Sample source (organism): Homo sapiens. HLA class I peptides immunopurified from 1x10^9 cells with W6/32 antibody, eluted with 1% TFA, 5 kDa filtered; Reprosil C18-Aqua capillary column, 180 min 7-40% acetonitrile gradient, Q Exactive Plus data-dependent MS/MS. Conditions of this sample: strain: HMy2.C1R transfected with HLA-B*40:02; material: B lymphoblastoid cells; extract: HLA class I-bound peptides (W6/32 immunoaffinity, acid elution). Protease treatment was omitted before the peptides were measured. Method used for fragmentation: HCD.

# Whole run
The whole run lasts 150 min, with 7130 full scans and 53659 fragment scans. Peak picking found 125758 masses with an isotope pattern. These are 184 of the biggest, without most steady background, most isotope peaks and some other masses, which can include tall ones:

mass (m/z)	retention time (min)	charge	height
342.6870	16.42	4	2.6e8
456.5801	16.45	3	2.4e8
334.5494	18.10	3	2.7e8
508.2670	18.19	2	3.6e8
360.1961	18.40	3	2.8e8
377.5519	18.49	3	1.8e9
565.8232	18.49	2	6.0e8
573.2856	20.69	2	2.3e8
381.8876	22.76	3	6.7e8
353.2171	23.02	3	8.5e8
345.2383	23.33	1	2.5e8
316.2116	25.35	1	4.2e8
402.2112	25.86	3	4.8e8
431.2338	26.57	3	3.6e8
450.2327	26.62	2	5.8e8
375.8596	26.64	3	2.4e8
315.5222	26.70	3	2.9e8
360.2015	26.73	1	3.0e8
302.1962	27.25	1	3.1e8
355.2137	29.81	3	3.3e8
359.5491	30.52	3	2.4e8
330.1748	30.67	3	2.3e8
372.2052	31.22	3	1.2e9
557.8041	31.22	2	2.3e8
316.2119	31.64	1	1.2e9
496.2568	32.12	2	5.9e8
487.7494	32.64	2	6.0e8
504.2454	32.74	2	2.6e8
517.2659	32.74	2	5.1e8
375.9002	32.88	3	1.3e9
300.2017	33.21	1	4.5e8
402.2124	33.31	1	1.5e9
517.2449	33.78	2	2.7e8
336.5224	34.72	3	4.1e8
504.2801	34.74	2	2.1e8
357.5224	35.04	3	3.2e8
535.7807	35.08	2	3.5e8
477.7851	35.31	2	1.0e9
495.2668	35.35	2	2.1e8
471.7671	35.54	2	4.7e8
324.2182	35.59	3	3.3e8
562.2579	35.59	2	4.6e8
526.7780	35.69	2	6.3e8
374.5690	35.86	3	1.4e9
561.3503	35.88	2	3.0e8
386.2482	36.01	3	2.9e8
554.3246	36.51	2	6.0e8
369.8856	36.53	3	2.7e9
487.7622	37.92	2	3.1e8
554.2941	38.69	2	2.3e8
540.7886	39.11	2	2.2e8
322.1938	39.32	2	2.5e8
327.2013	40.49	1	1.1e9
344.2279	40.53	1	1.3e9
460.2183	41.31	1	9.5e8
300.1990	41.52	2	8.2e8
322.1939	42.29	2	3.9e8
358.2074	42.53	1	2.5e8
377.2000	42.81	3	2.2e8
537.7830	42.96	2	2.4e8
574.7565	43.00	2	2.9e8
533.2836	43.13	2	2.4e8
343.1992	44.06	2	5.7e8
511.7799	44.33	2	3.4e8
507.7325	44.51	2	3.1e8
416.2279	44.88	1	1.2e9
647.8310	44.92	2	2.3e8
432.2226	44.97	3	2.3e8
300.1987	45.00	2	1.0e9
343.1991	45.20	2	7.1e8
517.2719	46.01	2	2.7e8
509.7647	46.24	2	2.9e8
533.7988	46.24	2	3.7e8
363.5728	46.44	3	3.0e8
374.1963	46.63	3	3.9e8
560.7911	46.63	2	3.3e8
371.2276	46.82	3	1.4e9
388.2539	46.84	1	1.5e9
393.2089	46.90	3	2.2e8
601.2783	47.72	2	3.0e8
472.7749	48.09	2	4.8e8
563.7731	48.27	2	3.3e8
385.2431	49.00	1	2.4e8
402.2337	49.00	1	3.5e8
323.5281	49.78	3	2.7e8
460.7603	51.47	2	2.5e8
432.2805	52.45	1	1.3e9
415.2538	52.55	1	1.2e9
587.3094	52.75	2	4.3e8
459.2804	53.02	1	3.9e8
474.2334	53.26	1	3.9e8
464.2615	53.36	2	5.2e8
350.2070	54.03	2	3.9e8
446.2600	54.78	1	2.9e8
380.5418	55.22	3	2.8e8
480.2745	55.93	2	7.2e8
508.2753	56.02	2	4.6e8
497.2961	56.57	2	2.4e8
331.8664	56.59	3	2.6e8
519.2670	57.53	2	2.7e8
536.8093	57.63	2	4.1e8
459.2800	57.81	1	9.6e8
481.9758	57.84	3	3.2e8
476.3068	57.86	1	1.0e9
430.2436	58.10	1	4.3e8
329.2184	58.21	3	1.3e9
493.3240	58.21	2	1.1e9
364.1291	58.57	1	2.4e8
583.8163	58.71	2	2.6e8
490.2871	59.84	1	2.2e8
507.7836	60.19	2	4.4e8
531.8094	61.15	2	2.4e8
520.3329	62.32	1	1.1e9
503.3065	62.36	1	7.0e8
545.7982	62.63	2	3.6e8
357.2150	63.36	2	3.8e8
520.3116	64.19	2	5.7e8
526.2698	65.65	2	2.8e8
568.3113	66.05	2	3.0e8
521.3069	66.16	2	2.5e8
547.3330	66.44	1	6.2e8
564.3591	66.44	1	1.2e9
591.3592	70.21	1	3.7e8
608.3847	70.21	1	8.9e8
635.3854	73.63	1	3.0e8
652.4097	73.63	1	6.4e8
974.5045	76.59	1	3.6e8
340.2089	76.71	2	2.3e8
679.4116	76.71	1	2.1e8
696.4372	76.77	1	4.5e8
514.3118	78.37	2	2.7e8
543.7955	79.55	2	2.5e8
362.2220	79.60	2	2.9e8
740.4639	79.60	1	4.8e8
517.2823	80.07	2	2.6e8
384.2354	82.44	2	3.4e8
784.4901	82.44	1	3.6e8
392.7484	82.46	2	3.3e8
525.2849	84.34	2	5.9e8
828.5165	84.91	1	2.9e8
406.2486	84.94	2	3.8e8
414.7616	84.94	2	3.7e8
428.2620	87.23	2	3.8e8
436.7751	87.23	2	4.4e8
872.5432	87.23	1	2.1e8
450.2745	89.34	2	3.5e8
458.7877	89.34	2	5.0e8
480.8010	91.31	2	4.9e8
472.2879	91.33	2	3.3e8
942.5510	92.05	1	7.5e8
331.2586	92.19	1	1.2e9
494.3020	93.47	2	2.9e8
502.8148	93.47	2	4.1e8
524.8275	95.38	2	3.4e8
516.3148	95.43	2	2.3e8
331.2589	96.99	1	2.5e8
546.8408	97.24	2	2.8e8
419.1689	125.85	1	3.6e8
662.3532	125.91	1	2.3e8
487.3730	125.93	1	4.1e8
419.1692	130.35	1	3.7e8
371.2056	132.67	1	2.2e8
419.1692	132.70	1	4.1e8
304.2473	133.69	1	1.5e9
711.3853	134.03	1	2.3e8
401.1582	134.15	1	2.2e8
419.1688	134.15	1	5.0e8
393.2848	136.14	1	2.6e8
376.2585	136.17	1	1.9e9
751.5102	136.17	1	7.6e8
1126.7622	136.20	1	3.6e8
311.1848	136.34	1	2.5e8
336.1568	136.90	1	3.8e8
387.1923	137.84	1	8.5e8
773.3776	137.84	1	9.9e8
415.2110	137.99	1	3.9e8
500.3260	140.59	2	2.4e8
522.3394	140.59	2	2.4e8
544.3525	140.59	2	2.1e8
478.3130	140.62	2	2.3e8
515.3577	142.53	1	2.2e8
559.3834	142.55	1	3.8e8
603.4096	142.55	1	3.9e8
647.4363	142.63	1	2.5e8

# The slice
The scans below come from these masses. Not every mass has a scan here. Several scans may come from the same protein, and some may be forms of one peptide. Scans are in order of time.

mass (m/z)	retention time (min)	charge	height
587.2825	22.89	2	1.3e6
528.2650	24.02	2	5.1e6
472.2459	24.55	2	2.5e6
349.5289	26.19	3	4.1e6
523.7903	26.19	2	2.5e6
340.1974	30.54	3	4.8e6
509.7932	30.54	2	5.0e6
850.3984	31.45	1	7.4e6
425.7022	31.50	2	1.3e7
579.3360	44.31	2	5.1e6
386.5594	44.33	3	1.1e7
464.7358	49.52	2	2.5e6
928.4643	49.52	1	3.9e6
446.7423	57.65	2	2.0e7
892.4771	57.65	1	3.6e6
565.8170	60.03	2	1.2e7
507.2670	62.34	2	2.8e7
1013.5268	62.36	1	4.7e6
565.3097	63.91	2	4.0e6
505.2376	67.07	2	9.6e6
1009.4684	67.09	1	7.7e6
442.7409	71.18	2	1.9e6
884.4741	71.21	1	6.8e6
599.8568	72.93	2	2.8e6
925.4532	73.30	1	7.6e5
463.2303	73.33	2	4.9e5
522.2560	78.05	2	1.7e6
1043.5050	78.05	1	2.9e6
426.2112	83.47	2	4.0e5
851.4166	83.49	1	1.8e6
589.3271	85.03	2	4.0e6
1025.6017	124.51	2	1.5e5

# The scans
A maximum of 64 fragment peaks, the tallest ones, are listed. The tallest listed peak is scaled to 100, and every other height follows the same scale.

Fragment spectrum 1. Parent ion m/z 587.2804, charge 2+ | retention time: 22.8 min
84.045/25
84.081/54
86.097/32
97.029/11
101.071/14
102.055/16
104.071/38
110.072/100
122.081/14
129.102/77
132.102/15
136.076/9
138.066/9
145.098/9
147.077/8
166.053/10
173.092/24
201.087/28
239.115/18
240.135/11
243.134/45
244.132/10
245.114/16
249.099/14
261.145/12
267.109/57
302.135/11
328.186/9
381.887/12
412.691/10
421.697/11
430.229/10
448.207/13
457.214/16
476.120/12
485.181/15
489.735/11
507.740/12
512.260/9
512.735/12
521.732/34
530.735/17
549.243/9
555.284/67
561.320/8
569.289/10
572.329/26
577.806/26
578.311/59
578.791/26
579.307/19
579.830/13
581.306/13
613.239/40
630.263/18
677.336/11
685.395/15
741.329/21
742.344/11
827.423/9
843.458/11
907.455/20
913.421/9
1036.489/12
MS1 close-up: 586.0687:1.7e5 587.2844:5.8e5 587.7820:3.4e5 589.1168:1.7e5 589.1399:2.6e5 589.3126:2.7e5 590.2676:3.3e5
Ranked matches:
  HEM[Oxidation]AQKTAEL [confident, 99%]
Annotated peaks: 84.05 (imm E-H2O) | 84.08 (imm K-NH3) | 86.10 (imm L/I) | 101.07 (imm Q) | 102.06 (imm E) | 110.07 (imm H) | 132.10 (y1) | 239.12 (a2) | 243.13 (y2-H2O) | 249.10 (b2-H2O) | 261.15 (y2) | 267.11 (b2) | 302.14 (internal TAE) | 412.69 (b7-H2O++) | 421.70 (b7++) | 430.23 (internal KTAE) | 448.21 (b8-H2O++) | 457.21 (b8++) | 485.18 (b4) | 512.74 (b9-H2O++) | 521.73 (b9++) | 549.24 (b5-CH4SO) | 555.28 (prec-CH4SO++) | 561.32 (y5) | 613.24 (b5) | 677.34 (b6-CH4SO) | 741.33 (b6) | 843.46 (y8-CH4SO) | 907.46 (y8) | 913.42 (b8) | 1036.49 (y9)

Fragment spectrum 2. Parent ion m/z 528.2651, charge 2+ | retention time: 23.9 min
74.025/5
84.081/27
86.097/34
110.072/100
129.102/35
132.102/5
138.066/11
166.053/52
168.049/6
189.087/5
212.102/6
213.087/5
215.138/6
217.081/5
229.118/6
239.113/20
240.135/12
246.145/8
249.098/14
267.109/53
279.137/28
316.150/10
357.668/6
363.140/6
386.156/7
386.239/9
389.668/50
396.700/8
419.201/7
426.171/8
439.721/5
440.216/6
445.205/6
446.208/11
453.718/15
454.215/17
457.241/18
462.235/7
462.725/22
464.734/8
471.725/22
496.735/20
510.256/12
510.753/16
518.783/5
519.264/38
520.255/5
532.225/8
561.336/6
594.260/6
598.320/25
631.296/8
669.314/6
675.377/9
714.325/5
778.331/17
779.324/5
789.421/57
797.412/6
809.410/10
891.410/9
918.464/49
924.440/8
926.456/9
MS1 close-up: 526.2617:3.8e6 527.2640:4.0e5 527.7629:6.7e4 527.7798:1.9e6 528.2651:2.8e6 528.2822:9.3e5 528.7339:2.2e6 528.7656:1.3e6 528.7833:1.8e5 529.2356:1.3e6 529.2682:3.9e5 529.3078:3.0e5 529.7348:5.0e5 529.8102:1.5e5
Ranked matches:
  HENNVSRSL [confident, 98%]
Annotated peaks: 86.10 (imm L/I) | 110.07 (imm H) | 132.10 (y1) | 239.11 (a2) | 249.10 (b2-H2O) | 267.11 (b2) | 363.14 (b3-H2O) | 419.20 (b7++) | 453.72 (b8-H2O++) | 519.26 (prec-H2O++) | 561.34 (y5) | 594.26 (b5) | 675.38 (y6) | 789.42 (y7) | 918.46 (y8)

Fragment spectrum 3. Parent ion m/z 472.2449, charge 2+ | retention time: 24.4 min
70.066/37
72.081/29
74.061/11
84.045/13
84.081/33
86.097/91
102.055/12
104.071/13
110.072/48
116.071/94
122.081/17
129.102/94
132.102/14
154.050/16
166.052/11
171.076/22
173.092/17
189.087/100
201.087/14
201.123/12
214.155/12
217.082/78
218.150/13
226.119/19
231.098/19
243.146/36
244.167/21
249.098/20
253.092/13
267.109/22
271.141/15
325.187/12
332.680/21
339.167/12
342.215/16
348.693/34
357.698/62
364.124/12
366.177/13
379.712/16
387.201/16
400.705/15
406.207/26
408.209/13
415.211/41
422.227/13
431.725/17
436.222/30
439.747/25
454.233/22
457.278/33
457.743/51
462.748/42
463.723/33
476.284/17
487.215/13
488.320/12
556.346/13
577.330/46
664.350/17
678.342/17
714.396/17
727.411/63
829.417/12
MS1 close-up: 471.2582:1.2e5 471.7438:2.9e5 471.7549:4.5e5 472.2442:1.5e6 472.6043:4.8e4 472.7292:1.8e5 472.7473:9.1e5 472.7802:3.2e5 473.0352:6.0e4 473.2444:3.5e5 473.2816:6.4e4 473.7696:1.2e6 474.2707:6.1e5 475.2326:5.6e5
Ranked matches:
  SEGNVVNKP [confident, 99%]
Annotated peaks: 70.07 (imm P) | 72.08 (imm V) | 84.05 (imm E-H2O) | 84.08 (imm K-NH3) | 102.06 (imm E) | 116.07 (y1) | 189.09 (a2) | 217.08 (b2) | 244.17 (y2) | 271.14 (internal GNV) | 342.22 (internal VNK) | 457.28 (y4) | 487.22 (b5) | 556.35 (y5) | 727.41 (y7)

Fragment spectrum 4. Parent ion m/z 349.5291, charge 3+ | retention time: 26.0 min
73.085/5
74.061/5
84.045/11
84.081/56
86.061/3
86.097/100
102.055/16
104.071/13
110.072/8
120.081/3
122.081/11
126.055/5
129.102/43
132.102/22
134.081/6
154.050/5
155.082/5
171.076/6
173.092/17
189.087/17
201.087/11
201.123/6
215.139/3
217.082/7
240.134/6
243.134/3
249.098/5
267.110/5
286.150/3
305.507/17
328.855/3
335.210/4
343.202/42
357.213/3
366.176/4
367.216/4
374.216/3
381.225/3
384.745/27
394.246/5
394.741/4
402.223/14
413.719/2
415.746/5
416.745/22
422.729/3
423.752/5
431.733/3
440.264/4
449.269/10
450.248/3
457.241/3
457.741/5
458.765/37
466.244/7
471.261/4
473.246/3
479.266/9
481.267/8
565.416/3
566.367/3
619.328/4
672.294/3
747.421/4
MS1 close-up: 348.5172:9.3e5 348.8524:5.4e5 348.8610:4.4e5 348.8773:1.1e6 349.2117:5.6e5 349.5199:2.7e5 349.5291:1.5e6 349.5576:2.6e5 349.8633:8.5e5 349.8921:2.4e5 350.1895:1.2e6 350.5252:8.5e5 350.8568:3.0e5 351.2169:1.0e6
Ranked matches:
  AEVKEKTEL [confident, 98%]
Annotated peaks: 74.06 (imm T) | 84.05 (imm E-H2O) | 84.08 (imm K-NH3) | 86.10 (imm L/I) | 102.06 (imm E) | 132.10 (y1) | 173.09 (a2) | 201.09 (b2) | 243.13 (y2-H2O) | 343.20 (b6++) | 357.21 (internal EVK) | 374.22 (y6++) | 423.75 (y7++) | 479.27 (y8-H2O++) | 619.33 (y5) | 747.42 (y6)

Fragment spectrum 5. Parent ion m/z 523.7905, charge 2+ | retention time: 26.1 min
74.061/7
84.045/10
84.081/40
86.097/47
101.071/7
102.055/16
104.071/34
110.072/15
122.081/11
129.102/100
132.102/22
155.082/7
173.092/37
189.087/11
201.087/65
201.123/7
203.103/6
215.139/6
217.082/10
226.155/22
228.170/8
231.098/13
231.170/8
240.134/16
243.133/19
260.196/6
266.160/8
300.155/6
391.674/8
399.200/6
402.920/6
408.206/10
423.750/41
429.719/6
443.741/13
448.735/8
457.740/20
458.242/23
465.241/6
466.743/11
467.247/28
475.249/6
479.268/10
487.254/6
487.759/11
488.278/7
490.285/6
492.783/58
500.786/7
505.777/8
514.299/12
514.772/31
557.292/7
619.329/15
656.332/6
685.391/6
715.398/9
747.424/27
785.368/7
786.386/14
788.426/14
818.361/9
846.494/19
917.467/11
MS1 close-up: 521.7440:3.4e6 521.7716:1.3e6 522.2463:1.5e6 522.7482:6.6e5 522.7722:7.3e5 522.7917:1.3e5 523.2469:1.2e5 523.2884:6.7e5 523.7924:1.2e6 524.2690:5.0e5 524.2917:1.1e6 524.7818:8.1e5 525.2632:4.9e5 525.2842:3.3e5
The same neutral mass as scan 4, in a different charge state and at about the same time. Shared peaks include that scan's b2, y1, y5, y6 and y7++.
Ranked matches:
  AEVKEKTEL [confident, 99%]
Annotated peaks: 74.06 (imm T) | 84.05 (imm E-H2O) | 84.08 (imm K-NH3) | 86.10 (imm L/I) | 102.06 (imm E) | 132.10 (y1) | 173.09 (a2) | 201.09 (b2) | 243.13 (y2-H2O) | 300.16 (b3) | 423.75 (y7++) | 458.24 (b8++) | 479.27 (y8-H2O++) | 490.29 (y4) | 557.29 (b5) | 619.33 (y5) | 685.39 (b6) | 747.42 (y6) | 846.49 (y7)

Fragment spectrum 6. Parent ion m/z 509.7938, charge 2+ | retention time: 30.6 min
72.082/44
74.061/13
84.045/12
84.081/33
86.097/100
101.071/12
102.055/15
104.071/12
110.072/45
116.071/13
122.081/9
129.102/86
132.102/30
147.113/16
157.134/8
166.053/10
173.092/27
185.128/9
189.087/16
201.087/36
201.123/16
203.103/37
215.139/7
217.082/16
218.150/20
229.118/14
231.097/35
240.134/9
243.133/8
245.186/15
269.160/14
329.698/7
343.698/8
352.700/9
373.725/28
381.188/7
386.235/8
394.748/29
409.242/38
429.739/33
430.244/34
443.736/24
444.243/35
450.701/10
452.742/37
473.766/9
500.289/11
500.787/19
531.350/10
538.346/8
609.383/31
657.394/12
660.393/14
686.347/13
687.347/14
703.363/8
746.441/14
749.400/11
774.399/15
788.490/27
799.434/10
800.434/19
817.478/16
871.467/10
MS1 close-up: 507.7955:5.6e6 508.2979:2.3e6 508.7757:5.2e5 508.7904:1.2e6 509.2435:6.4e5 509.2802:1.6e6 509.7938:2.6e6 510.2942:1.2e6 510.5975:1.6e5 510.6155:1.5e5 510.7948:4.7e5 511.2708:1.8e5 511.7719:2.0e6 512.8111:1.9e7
Ranked matches:
  TEKESKALL [confident, 99%]
Annotated peaks: 74.06 (a1) | 84.05 (imm E-H2O) | 84.08 (imm K-NH3) | 86.10 (imm L/I) | 102.06 (imm E) | 132.10 (y1) | 203.10 (a2) | 231.10 (b2) | 245.19 (y2) | 386.24 (y7-NH3++) | 394.75 (y7++) | 444.24 (b8++) | 500.79 (prec-H2O++) | 531.35 (y5) | 660.39 (y6) | 703.36 (b6) | 774.40 (b7) | 788.49 (y7)
Apparently also in the isolation window: AEAHARIHL/2 at m/z 509.28, with 201.09 (b2) | 269.16 (y2) | 538.35 (y4) | 609.38 (y5) | 746.44 (y6) | 749.40 (b7) | 817.48 (y7)

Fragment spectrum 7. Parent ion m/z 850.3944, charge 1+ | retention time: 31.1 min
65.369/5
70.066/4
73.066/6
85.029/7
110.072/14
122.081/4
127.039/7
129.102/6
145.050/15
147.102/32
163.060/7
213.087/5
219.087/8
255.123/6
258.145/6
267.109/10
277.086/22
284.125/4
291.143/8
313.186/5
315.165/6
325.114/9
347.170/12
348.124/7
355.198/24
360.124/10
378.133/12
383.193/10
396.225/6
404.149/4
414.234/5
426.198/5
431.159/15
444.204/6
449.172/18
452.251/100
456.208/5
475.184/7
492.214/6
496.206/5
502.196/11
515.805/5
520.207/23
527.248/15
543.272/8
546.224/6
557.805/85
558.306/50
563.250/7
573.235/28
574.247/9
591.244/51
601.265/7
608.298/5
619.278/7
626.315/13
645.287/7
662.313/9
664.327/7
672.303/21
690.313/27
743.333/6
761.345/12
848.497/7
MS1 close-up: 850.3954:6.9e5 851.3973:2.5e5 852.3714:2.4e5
Ranked matches:
  GEPDPPPAA [confident, 99%]
Annotated peaks: 70.07 (imm P) | 258.15 (y3) | 284.13 (b3) | 355.20 (y4) | 452.25 (y5) | 496.21 (b5) | 662.31 (a7) | 664.33 (y7) | 672.30 (b7-H2O) | 690.31 (b7) | 743.33 (b8-H2O) | 761.35 (b8)

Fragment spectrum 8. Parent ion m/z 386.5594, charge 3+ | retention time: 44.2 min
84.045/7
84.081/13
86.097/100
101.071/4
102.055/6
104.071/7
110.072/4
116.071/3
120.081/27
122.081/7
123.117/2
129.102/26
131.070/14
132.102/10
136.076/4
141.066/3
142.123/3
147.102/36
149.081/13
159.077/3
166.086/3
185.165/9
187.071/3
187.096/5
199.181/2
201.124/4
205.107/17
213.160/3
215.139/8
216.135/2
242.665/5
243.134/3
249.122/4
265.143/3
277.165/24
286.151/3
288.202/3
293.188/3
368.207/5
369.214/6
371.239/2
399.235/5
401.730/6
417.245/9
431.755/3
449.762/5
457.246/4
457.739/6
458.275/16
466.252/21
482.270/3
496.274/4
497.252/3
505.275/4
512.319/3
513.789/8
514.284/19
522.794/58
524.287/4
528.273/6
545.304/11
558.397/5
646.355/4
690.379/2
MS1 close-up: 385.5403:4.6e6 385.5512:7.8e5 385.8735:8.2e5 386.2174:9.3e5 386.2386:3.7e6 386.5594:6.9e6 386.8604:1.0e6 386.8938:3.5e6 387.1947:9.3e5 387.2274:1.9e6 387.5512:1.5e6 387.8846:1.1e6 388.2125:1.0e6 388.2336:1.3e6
Ranked matches:
  LERLTQERI [confident, 99%]
Annotated peaks: 84.05 (imm E-H2O) | 86.10 (imm L/I) | 101.07 (imm Q) | 102.06 (imm E) | 132.10 (y1) | 215.14 (a2) | 243.13 (b2) | 286.15 (internal ER) | 288.20 (y2) | 371.24 (a3) | 399.24 (b3) | 417.25 (y3) | 449.76 (y7-NH3++) | 458.28 (y7++) | 505.28 (b8-NH3++) | 512.32 (b4) | 513.79 (b8++) | 514.28 (y8-NH3++) | 522.79 (y8++) | 528.27 (y4-NH3) | 545.30 (y4) | 646.36 (y5)

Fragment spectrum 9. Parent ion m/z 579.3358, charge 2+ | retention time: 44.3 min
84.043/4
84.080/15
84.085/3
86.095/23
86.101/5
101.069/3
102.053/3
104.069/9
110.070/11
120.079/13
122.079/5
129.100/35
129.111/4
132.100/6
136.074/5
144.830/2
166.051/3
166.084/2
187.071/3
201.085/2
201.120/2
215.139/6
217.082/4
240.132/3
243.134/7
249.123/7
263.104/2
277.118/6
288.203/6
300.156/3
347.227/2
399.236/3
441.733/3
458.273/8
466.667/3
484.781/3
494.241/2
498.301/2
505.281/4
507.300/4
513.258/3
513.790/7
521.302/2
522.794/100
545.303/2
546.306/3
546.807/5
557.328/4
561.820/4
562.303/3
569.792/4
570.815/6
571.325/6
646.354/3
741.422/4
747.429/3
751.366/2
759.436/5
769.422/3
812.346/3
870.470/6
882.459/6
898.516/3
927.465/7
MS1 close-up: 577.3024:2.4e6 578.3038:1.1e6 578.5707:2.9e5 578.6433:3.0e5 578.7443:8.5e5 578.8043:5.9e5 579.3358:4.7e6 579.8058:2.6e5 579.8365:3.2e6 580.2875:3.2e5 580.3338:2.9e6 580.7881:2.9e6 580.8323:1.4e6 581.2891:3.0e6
Same neutral mass as scan 8, at another charge and at about the same time. The peaks in common include that scan's b3, b8++, y1, y2, y4, y5, y7++ and y8++.
Ranked matches:
  LERLTQERI [confident, 99%]
Annotated peaks: 84.04 (imm E-H2O) | 86.10 (imm L/I) | 101.07 (imm Q) | 102.05 (imm E) | 132.10 (y1) | 215.14 (a2) | 243.13 (b2) | 288.20 (y2) | 399.24 (b3) | 458.27 (y7++) | 505.28 (b8-NH3++) | 513.79 (b8++) | 522.79 (y8++) | 545.30 (y4) | 646.35 (y5) | 741.42 (b6) | 759.44 (y6) | 870.47 (b7) | 898.52 (y7-NH3)

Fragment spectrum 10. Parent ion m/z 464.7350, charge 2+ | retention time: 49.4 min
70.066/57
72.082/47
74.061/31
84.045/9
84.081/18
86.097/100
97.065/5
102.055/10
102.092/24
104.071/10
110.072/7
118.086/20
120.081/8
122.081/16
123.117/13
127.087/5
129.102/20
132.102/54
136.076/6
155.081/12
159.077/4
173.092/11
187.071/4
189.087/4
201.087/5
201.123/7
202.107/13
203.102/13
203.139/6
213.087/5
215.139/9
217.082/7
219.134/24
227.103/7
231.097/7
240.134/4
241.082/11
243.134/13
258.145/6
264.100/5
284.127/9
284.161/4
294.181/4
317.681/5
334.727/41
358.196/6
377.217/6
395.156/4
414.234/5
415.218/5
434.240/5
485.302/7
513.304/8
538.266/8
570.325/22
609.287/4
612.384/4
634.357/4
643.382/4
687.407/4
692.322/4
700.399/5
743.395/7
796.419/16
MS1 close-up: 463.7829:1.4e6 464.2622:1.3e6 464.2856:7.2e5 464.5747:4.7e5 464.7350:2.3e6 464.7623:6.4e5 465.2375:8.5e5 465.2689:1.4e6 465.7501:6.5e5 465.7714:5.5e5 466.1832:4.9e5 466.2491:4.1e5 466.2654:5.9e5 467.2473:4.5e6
Ranked matches:
  EEGPPVTTV [fairly confident, 90%]
Annotated peaks: 70.07 (imm P) | 72.08 (imm V) | 74.06 (imm T) | 84.05 (imm E-H2O) | 102.06 (a1) | 118.09 (y1) | 201.12 (y2-H2O) | 219.13 (y2) | 231.10 (a2) | 241.08 (b2-H2O) | 284.13 (internal EGP) | 294.18 (internal PPV) | 395.16 (b4-H2O) | 609.29 (b6) | 692.32 (b7-H2O)

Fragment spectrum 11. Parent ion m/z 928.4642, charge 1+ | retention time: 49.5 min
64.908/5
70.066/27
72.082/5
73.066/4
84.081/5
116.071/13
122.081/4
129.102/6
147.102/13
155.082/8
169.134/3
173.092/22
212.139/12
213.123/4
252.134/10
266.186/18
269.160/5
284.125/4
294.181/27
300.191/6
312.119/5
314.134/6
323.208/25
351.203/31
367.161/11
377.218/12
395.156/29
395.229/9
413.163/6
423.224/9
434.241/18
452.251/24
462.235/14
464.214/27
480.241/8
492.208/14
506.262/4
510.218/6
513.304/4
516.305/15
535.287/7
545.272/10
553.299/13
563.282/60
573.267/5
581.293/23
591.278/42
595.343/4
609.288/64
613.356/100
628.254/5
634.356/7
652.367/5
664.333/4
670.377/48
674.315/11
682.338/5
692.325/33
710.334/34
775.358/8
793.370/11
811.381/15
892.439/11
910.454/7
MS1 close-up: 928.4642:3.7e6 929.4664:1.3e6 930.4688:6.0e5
Ranked matches:
  EEGPPVTTV [confident, 99%]
Annotated peaks: 70.07 (imm P) | 72.08 (imm V) | 155.08 (internal GP) | 252.13 (internal GPP) | 284.13 (internal EGP) | 294.18 (internal PPV) | 351.20 (internal GPPV) | 395.16 (b4-H2O) | 395.23 (internal PPVT) | 413.16 (b4) | 492.21 (b5-H2O) | 510.22 (b5) | 516.31 (y5) | 581.29 (a6) | 591.28 (b6-H2O) | 595.34 (y6-H2O) | 609.29 (b6) | 613.36 (y6) | 652.37 (y7-H2O) | 670.38 (y7) | 682.34 (a7) | 692.33 (b7-H2O) | 710.33 (b7) | 793.37 (b8-H2O) | 811.38 (b8) | 910.45 (prec-H2O)

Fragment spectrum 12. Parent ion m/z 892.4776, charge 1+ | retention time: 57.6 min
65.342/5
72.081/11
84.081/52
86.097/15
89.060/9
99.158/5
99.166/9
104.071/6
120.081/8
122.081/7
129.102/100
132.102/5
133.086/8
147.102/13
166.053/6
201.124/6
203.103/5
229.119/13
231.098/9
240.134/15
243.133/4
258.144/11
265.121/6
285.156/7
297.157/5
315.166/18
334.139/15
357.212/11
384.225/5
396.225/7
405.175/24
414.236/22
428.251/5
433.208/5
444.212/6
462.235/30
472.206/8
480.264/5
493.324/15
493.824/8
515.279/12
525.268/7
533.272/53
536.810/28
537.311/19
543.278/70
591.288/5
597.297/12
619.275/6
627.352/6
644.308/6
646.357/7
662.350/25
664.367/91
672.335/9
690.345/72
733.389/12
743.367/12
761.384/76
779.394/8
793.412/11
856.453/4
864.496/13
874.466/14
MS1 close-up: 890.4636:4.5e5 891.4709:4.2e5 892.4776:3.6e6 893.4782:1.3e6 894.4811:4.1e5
Ranked matches:
  VEKGEFAL [confident, 99%]
Annotated peaks: 72.08 (imm V) | 84.08 (imm K-NH3) | 86.10 (imm L/I) | 120.08 (imm F) | 132.10 (y1) | 201.12 (a2) | 229.12 (b2) | 240.13 (internal EK-H2O) | 258.14 (internal EK) | 297.16 (internal EKG-H2O) | 315.17 (internal EKG) | 334.14 (internal GEF) | 357.21 (b3) | 396.23 (b4-H2O) | 405.18 (internal GEFA) | 414.24 (b4) | 444.21 (internal EKGE) | 462.24 (internal KGEF) | 515.28 (a5) | 525.27 (b5-H2O) | 543.28 (b5) | 646.36 (y6-H2O) | 662.35 (a6) | 664.37 (y6) | 672.34 (b6-H2O) | 690.35 (b6) | 733.39 (a7) | 743.37 (b7-H2O) | 761.38 (b7) | 793.41 (y7) | 874.47 (prec-H2O)

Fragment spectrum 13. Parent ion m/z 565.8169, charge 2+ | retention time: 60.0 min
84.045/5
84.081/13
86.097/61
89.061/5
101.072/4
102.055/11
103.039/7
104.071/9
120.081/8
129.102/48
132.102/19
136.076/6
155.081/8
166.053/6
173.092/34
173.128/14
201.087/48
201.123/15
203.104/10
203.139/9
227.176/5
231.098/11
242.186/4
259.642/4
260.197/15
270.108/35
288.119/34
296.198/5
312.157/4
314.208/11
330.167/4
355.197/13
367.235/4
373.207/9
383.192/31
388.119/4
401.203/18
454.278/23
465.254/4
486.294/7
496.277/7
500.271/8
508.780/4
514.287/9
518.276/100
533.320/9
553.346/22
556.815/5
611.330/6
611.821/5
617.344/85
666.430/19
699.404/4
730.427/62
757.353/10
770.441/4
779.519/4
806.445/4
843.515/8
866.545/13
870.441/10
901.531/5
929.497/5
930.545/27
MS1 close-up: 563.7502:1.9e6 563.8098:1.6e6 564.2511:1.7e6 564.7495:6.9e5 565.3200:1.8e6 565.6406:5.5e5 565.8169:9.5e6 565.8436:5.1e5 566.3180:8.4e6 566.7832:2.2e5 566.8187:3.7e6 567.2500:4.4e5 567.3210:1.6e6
Ranked matches:
  AESLIVPVRM[Oxidation] [confident, 99%]
Annotated peaks: 84.05 (imm E-H2O) | 86.10 (imm L/I) | 102.06 (imm E) | 166.05 (y1) | 173.09 (a2) | 173.13 (internal SL-CO) | 201.09 (b2) | 201.12 (internal SL) | 227.18 (internal LI) | 270.11 (b3-H2O) | 288.12 (b3) | 296.20 (internal VPV) | 312.16 (internal ESL-H2O) | 314.21 (internal SLI) | 330.17 (internal ESL) | 373.21 (a4) | 383.19 (b4-H2O) | 401.20 (b4) | 454.28 (y4-CH4SO) | 486.29 (a5) | 496.28 (b5-H2O) | 514.29 (b5) | 518.28 (y4) | 553.35 (y5-CH4SO) | 556.82 (prec-H2O++) | 617.34 (y5) | 666.43 (y6-CH4SO) | 730.43 (y6) | 779.52 (y7-CH4SO) | 843.52 (y7) | 866.55 (y8-CH4SO) | 930.55 (y8)

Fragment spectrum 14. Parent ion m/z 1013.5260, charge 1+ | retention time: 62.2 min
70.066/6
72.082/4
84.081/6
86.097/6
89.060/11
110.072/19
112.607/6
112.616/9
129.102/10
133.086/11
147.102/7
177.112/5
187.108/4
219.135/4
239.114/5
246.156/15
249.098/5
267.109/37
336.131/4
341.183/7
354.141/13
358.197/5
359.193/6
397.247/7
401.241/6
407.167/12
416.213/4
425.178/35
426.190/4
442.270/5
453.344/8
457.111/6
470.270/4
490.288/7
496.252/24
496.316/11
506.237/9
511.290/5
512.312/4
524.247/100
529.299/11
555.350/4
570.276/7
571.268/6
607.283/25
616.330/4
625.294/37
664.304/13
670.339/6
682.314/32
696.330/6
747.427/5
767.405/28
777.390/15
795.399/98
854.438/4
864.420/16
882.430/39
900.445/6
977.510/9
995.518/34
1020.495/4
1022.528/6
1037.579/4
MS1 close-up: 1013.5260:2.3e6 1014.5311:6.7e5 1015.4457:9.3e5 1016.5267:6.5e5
Ranked matches:
  HESAVTGLSL [confident, 99%]
Annotated peaks: 72.08 (imm V) | 86.10 (imm L/I) | 110.07 (imm H) | 219.14 (y2) | 239.11 (a2) | 267.11 (b2) | 354.14 (b3) | 359.19 (internal SAVT) | 425.18 (b4) | 490.29 (y5) | 496.25 (a5) | 506.24 (b5-H2O) | 524.25 (b5) | 607.28 (b6-H2O) | 625.29 (b6) | 664.30 (b7-H2O) | 682.31 (b7) | 747.43 (y8) | 767.41 (a8) | 777.39 (b8-H2O) | 795.40 (b8) | 854.44 (a9) | 864.42 (b9-H2O) | 882.43 (b9) | 995.52 (prec-H2O)

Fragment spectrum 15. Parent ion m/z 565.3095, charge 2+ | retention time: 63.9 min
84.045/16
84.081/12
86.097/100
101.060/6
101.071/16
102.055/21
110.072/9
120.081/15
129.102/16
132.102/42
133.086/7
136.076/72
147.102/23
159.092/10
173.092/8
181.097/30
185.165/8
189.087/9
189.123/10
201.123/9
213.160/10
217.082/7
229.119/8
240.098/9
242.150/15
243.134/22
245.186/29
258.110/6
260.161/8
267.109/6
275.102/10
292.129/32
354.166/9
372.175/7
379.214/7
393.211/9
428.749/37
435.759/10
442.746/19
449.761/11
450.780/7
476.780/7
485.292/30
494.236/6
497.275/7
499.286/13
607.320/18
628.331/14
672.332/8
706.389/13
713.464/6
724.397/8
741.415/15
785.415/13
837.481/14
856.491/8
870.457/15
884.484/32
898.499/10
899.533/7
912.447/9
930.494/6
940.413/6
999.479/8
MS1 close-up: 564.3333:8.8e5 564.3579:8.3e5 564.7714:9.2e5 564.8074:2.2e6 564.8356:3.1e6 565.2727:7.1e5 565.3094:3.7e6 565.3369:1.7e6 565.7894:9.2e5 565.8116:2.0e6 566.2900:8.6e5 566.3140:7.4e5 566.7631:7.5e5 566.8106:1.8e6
Ranked matches:
  KEIQELEQL [confident, 99%]
Annotated peaks: 84.05 (imm E-H2O) | 84.08 (imm K-NH3) | 86.10 (imm L/I) | 101.07 (imm Q) | 102.06 (imm E) | 132.10 (y1) | 242.15 (y2-H2O) | 243.13 (y2-NH3) | 260.16 (y2) | 372.18 (y3-NH3) | 499.29 (b4) | 628.33 (b5) | 741.42 (b6) | 870.46 (b7)

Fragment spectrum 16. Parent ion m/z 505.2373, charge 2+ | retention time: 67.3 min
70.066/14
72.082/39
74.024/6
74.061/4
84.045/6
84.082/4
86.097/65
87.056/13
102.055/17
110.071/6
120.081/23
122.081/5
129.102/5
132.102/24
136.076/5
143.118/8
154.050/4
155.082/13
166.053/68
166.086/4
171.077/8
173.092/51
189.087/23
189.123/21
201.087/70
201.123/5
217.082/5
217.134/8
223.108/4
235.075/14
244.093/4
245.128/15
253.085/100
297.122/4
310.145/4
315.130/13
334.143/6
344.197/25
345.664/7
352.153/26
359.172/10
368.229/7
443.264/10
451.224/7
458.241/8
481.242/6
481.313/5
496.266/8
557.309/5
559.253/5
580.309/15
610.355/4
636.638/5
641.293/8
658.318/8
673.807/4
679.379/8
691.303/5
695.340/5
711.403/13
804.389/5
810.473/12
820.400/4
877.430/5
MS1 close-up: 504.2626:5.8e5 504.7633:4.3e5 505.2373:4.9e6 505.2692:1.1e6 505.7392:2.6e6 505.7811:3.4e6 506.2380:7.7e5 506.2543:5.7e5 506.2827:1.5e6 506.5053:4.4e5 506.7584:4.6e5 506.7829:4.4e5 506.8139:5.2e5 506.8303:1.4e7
Ranked matches:
  AENPFVVSM[Oxidation] [confident, 99%]
Annotated peaks: 70.07 (imm P) | 72.08 (imm V) | 84.05 (imm E-H2O) | 87.06 (imm N) | 102.06 (imm E) | 120.08 (imm F) | 166.05 (y1) | 173.09 (a2) | 189.09 (y2-CH4SO) | 201.09 (b2) | 217.13 (internal PF-CO) | 235.08 (y2-H2O) | 244.09 (internal EN) | 245.13 (internal PF) | 253.09 (y2) | 297.12 (b3-H2O) | 315.13 (b3) | 334.14 (y3-H2O) | 344.20 (internal PFV) | 352.15 (y3) | 359.17 (internal NPF) | 443.26 (internal PFVV) | 451.22 (y4) | 458.24 (internal NPFV) | 559.25 (b5) | 641.29 (b6-NH3) | 658.32 (b6) | 695.34 (y6)

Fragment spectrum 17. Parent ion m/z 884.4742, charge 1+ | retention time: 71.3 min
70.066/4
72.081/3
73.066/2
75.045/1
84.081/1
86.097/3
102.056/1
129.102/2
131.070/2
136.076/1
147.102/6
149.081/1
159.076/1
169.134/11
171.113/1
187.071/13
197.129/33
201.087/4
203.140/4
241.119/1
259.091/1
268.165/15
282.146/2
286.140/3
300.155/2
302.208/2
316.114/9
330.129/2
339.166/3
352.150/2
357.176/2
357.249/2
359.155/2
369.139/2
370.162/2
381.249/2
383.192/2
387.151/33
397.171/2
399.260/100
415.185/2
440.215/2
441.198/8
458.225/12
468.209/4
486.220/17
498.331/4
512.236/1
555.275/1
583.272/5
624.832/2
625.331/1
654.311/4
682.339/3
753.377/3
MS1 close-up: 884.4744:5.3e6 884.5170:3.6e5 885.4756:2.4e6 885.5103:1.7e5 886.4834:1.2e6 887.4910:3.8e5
Ranked matches:
  GEEAVPVAL [fairly confident, 95%]
Annotated peaks: 70.07 (imm P) | 72.08 (imm V) | 86.10 (imm L/I) | 102.06 (imm E) | 159.08 (a2) | 169.13 (internal VP-CO) | 171.11 (internal AV) | 187.07 (b2) | 197.13 (internal VP) | 201.09 (internal EA) | 203.14 (y2) | 259.09 (internal EE) | 268.17 (internal AVP) | 282.15 (internal EAV-H2O) | 300.16 (internal EAV) | 302.21 (y3) | 316.11 (b3) | 330.13 (internal EEA) | 359.16 (a4) | 369.14 (b4-H2O) | 381.25 (y4-H2O) | 387.15 (b4) | 399.26 (y4) | 458.23 (a5) | 468.21 (b5-H2O) | 486.22 (b5) | 498.33 (y5) | 555.28 (a6) | 583.27 (b6) | 682.34 (b7) | 753.38 (b8)

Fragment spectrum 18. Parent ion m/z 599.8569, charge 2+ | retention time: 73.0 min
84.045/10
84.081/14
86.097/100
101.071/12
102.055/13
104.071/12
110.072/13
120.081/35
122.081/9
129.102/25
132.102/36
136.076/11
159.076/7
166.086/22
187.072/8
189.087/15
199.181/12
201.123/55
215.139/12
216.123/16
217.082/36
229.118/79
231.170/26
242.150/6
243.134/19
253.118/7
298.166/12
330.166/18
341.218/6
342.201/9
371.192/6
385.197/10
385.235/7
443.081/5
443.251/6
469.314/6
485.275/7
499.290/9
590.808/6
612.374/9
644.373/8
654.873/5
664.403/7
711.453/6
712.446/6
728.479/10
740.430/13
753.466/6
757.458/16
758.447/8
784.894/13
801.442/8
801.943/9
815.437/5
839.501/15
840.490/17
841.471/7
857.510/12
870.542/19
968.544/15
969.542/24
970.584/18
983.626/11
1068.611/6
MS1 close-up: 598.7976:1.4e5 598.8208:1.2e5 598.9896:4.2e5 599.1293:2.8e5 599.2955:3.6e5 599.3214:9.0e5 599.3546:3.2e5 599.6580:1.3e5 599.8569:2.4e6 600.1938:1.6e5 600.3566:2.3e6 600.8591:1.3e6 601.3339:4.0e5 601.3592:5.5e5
Ranked matches:
  VELEQKIQVL [confident, 99%]
Annotated peaks: 84.05 (imm E-H2O) | 84.08 (imm K-NH3) | 86.10 (imm L/I) | 101.07 (imm Q) | 102.06 (imm E) | 132.10 (y1) | 201.12 (a2) | 215.14 (internal EL-CO) | 229.12 (b2) | 231.17 (y2) | 242.15 (internal IQ) | 243.13 (internal EL) | 341.22 (y3-H2O) | 342.20 (b3) | 371.19 (internal LEQ) | 469.31 (internal KIQV) | 499.29 (internal LEQK) | 728.48 (y6) | 839.50 (y7-H2O) | 840.49 (b7) | 857.51 (y7) | 968.54 (b8) | 970.58 (y8)
Apparently also in the isolation window: SEIILRQEVL/2 at m/z 600.36, with 217.08 (b2) | 330.17 (b3) | 443.25 (b4) | 644.37 (y5) | 757.46 (y6) | 870.54 (y7) | 969.54 (b8) | 983.63 (y8) | 1068.61 (b9)

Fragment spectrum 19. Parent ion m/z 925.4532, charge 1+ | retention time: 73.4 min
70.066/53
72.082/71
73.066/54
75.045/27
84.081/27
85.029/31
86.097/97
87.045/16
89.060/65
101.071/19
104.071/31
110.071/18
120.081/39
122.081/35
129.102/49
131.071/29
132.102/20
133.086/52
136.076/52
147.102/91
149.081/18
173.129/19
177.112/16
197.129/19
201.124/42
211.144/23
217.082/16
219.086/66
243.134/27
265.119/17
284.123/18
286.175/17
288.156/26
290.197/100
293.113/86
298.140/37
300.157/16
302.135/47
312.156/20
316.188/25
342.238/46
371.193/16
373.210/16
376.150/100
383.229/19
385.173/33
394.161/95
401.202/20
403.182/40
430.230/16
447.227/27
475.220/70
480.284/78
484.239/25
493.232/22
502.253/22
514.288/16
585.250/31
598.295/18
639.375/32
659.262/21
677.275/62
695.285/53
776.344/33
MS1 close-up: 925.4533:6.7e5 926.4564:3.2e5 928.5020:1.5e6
Ranked matches:
  YETVSDVL [confident, 98%]
Annotated peaks: 72.08 (imm V) | 86.10 (imm L/I) | 132.10 (y1) | 136.08 (imm Y) | 265.12 (a2) | 284.12 (internal VSD-H2O) | 288.16 (internal TVS) | 293.11 (b2) | 302.14 (internal VSD) | 394.16 (b3) | 401.20 (internal VSDV) | 403.18 (internal TVSD) | 475.22 (b4-H2O) | 493.23 (b4) | 514.29 (y5-H2O) | 677.28 (b6-H2O) | 695.29 (b6) | 776.34 (b7-H2O)

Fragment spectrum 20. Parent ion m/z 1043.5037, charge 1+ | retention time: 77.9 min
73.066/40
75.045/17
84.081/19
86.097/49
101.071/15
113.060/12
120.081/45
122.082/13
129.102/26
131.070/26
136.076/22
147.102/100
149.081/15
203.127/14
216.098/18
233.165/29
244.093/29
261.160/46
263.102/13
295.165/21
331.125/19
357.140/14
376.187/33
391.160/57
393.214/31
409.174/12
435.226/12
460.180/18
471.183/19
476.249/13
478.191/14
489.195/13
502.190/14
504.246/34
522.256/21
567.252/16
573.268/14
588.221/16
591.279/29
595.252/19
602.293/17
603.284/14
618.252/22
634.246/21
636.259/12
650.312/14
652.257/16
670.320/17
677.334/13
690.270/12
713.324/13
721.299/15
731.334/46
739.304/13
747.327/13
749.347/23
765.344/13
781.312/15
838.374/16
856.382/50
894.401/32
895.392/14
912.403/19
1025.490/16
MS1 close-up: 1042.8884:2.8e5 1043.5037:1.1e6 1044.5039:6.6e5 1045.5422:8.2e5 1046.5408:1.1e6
Ranked matches:
  IFDQSGTYL [fairly confident, 95%]
Annotated peaks: 86.10 (imm L/I) | 101.07 (imm Q) | 120.08 (imm F) | 136.08 (imm Y) | 233.17 (a2) | 261.16 (b2) | 295.17 (y2) | 331.13 (internal DQS) | 376.19 (b3) | 391.16 (internal FDQ) | 409.17 (internal SGTY) | 435.23 (y4-H2O) | 476.25 (a4) | 478.19 (internal FDQS) | 504.25 (b4) | 522.26 (y5-H2O) | 573.27 (b5-H2O) | 591.28 (b5) | 650.31 (y6-H2O) | 731.33 (b7-H2O) | 749.35 (b7) | 765.34 (y7-H2O) | 894.40 (b8-H2O) | 895.39 (b8-NH3) | 912.40 (b8) | 1025.49 (prec-H2O)

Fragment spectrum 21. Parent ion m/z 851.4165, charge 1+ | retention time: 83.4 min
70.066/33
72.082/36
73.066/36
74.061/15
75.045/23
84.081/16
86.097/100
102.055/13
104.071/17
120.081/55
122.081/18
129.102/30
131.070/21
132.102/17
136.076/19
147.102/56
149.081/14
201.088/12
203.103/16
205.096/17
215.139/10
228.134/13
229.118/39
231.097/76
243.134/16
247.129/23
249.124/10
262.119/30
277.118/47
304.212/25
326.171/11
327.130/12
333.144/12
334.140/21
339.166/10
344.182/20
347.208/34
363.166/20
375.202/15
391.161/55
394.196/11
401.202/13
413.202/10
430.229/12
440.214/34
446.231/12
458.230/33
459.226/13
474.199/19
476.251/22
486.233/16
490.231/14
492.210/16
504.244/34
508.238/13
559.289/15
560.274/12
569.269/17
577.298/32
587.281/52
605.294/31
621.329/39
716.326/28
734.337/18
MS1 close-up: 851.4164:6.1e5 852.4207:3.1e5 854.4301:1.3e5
Ranked matches:
  TELGGFEV [confident, 98%]
Annotated peaks: 72.08 (imm V) | 74.06 (a1) | 86.10 (imm L/I) | 102.06 (imm E) | 120.08 (imm F) | 203.10 (a2) | 228.13 (internal LGG) | 229.12 (y2-H2O) | 231.10 (b2) | 247.13 (y2) | 262.12 (internal GGF) | 334.14 (internal GFE) | 344.18 (b3) | 375.20 (internal LGGF) | 391.16 (internal GGFE) | 394.20 (y3) | 401.20 (b4) | 430.23 (a5) | 440.21 (b5-H2O) | 458.23 (b5) | 490.23 (y5-H2O) | 508.24 (y5) | 577.30 (a6) | 587.28 (b6-H2O) | 605.29 (b6) | 621.33 (y6) | 716.33 (b7-H2O) | 734.34 (b7)

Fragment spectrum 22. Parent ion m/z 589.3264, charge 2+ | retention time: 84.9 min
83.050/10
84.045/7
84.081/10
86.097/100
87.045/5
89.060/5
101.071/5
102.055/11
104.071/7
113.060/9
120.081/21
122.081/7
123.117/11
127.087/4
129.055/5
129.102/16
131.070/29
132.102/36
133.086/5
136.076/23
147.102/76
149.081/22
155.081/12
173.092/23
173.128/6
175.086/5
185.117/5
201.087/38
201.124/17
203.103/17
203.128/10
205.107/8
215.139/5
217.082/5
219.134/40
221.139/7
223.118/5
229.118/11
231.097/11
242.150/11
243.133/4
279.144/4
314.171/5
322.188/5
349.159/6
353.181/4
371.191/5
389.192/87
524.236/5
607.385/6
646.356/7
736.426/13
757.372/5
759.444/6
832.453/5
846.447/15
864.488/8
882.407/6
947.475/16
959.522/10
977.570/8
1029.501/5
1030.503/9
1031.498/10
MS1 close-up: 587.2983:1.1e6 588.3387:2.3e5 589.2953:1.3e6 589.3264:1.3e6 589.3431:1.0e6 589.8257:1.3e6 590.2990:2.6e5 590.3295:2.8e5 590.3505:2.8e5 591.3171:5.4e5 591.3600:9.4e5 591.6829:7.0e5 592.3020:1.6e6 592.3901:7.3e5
Ranked matches:
  AELQEKFLSL [confident, 99%]
Annotated peaks: 84.05 (imm E-H2O) | 84.08 (imm K-NH3) | 86.10 (imm L/I) | 101.07 (imm Q) | 102.06 (imm E) | 120.08 (imm F) | 132.10 (y1) | 173.09 (a2) | 201.09 (b2) | 201.12 (y2-H2O) | 219.13 (y2) | 314.17 (b3) | 353.18 (internal ELQ-H2O) | 371.19 (internal ELQ) | 607.39 (y5) | 736.43 (y6) | 846.45 (b7) | 864.49 (y7) | 959.52 (b8) | 977.57 (y8)

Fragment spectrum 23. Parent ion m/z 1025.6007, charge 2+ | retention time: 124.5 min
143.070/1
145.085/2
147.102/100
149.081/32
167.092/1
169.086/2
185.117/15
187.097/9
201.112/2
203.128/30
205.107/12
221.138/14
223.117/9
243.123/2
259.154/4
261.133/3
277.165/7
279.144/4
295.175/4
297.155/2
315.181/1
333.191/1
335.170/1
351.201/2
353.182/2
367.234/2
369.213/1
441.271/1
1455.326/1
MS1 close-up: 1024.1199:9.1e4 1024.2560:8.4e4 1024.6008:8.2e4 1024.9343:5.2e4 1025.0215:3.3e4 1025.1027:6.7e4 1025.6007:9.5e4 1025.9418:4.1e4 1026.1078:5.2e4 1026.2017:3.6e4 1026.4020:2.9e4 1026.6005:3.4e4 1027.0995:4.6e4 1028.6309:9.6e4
Ranked matches: unidentified

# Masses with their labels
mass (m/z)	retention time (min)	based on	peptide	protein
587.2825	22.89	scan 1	HEM[Oxidation]AQKTAEL	CENPF
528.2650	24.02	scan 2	HENNVSRSL	MED1
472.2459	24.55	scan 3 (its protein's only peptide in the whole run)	SEGNVVNKP	GTPBP1 (rests on one peptide)
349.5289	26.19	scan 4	AEVKEKTEL	CENPF
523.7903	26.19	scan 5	AEVKEKTEL	CENPF
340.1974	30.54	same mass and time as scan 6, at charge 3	TEKESKALL	CENPF
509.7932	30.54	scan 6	TEKESKALL	CENPF
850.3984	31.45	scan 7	GEPDPPPAA	MAST3
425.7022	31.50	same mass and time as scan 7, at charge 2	GEPDPPPAA	MAST3
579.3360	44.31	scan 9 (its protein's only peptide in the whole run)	LERLTQERI	VHL (rests on one peptide)
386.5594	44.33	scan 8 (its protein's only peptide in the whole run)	LERLTQERI	VHL (rests on one peptide)
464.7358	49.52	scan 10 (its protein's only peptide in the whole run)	EEGPPVTTV	PDHA1 (or a close relative) (rests on one peptide)
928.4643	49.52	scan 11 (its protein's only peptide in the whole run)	EEGPPVTTV	PDHA1 (or a close relative) (rests on one peptide)
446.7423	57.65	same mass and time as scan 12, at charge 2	VEKGEFAL	CENPF
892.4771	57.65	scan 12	VEKGEFAL	CENPF
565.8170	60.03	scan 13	AESLIVPVRM[Oxidation]	UBR5
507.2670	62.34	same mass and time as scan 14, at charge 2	HESAVTGLSL	PRPF19
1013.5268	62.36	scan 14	HESAVTGLSL	PRPF19
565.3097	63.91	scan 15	KEIQELEQL	CENPF
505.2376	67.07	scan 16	AENPFVVSM[Oxidation]	MAST3 (or a close relative)
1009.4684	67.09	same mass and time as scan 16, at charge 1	AENPFVVSM[Oxidation]	MAST3 (or a close relative)
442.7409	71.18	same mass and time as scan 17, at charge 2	GEEAVPVAL	MAST3
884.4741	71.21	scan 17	GEEAVPVAL	MAST3
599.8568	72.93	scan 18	VELEQKIQVL	CENPF
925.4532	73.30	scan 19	YETVSDVL	COG2
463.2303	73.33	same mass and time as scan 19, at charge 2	YETVSDVL	COG2
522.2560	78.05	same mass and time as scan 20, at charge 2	IFDQSGTYL	PRPF19
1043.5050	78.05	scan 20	IFDQSGTYL	PRPF19
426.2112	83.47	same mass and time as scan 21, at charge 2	TELGGFEV	UBR5
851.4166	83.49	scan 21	TELGGFEV	UBR5
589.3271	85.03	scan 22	AELQEKFLSL	CENPF
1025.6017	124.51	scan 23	not assigned	-

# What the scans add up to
- Scans 1, 4, 5, 6, 12, 15, 18 and 22: 7 peptides of Centromere protein F (CENPF, P49454). These scans cover residues 591-599, 1405-1414, 1579-1587, 2007-2015, 2098-2105, 2563-2572 and 2626-2635 of its 3114 residues.
- Scans 7, 16 and 17: 3 peptides of Microtubule-associated serine/threonine-protein kinase 3 (MAST3, O60307). These scans cover residues 422-430, 813-821 and 1295-1303 of its 1309 residues. 1 of the peptides could also come from a close relative.
- Scans 13 and 21: 2 peptides of E3 ubiquitin-protein ligase UBR5 (UBR5, O95071). These scans cover residues 1479-1488 and 2213-2220 of its 2799 residues.
- Scans 14 and 20: 2 peptides of Pre-mRNA-processing factor 19 (PRPF19, Q9UMS4). These scans cover residues 305-314 and 442-450 of its 504 residues.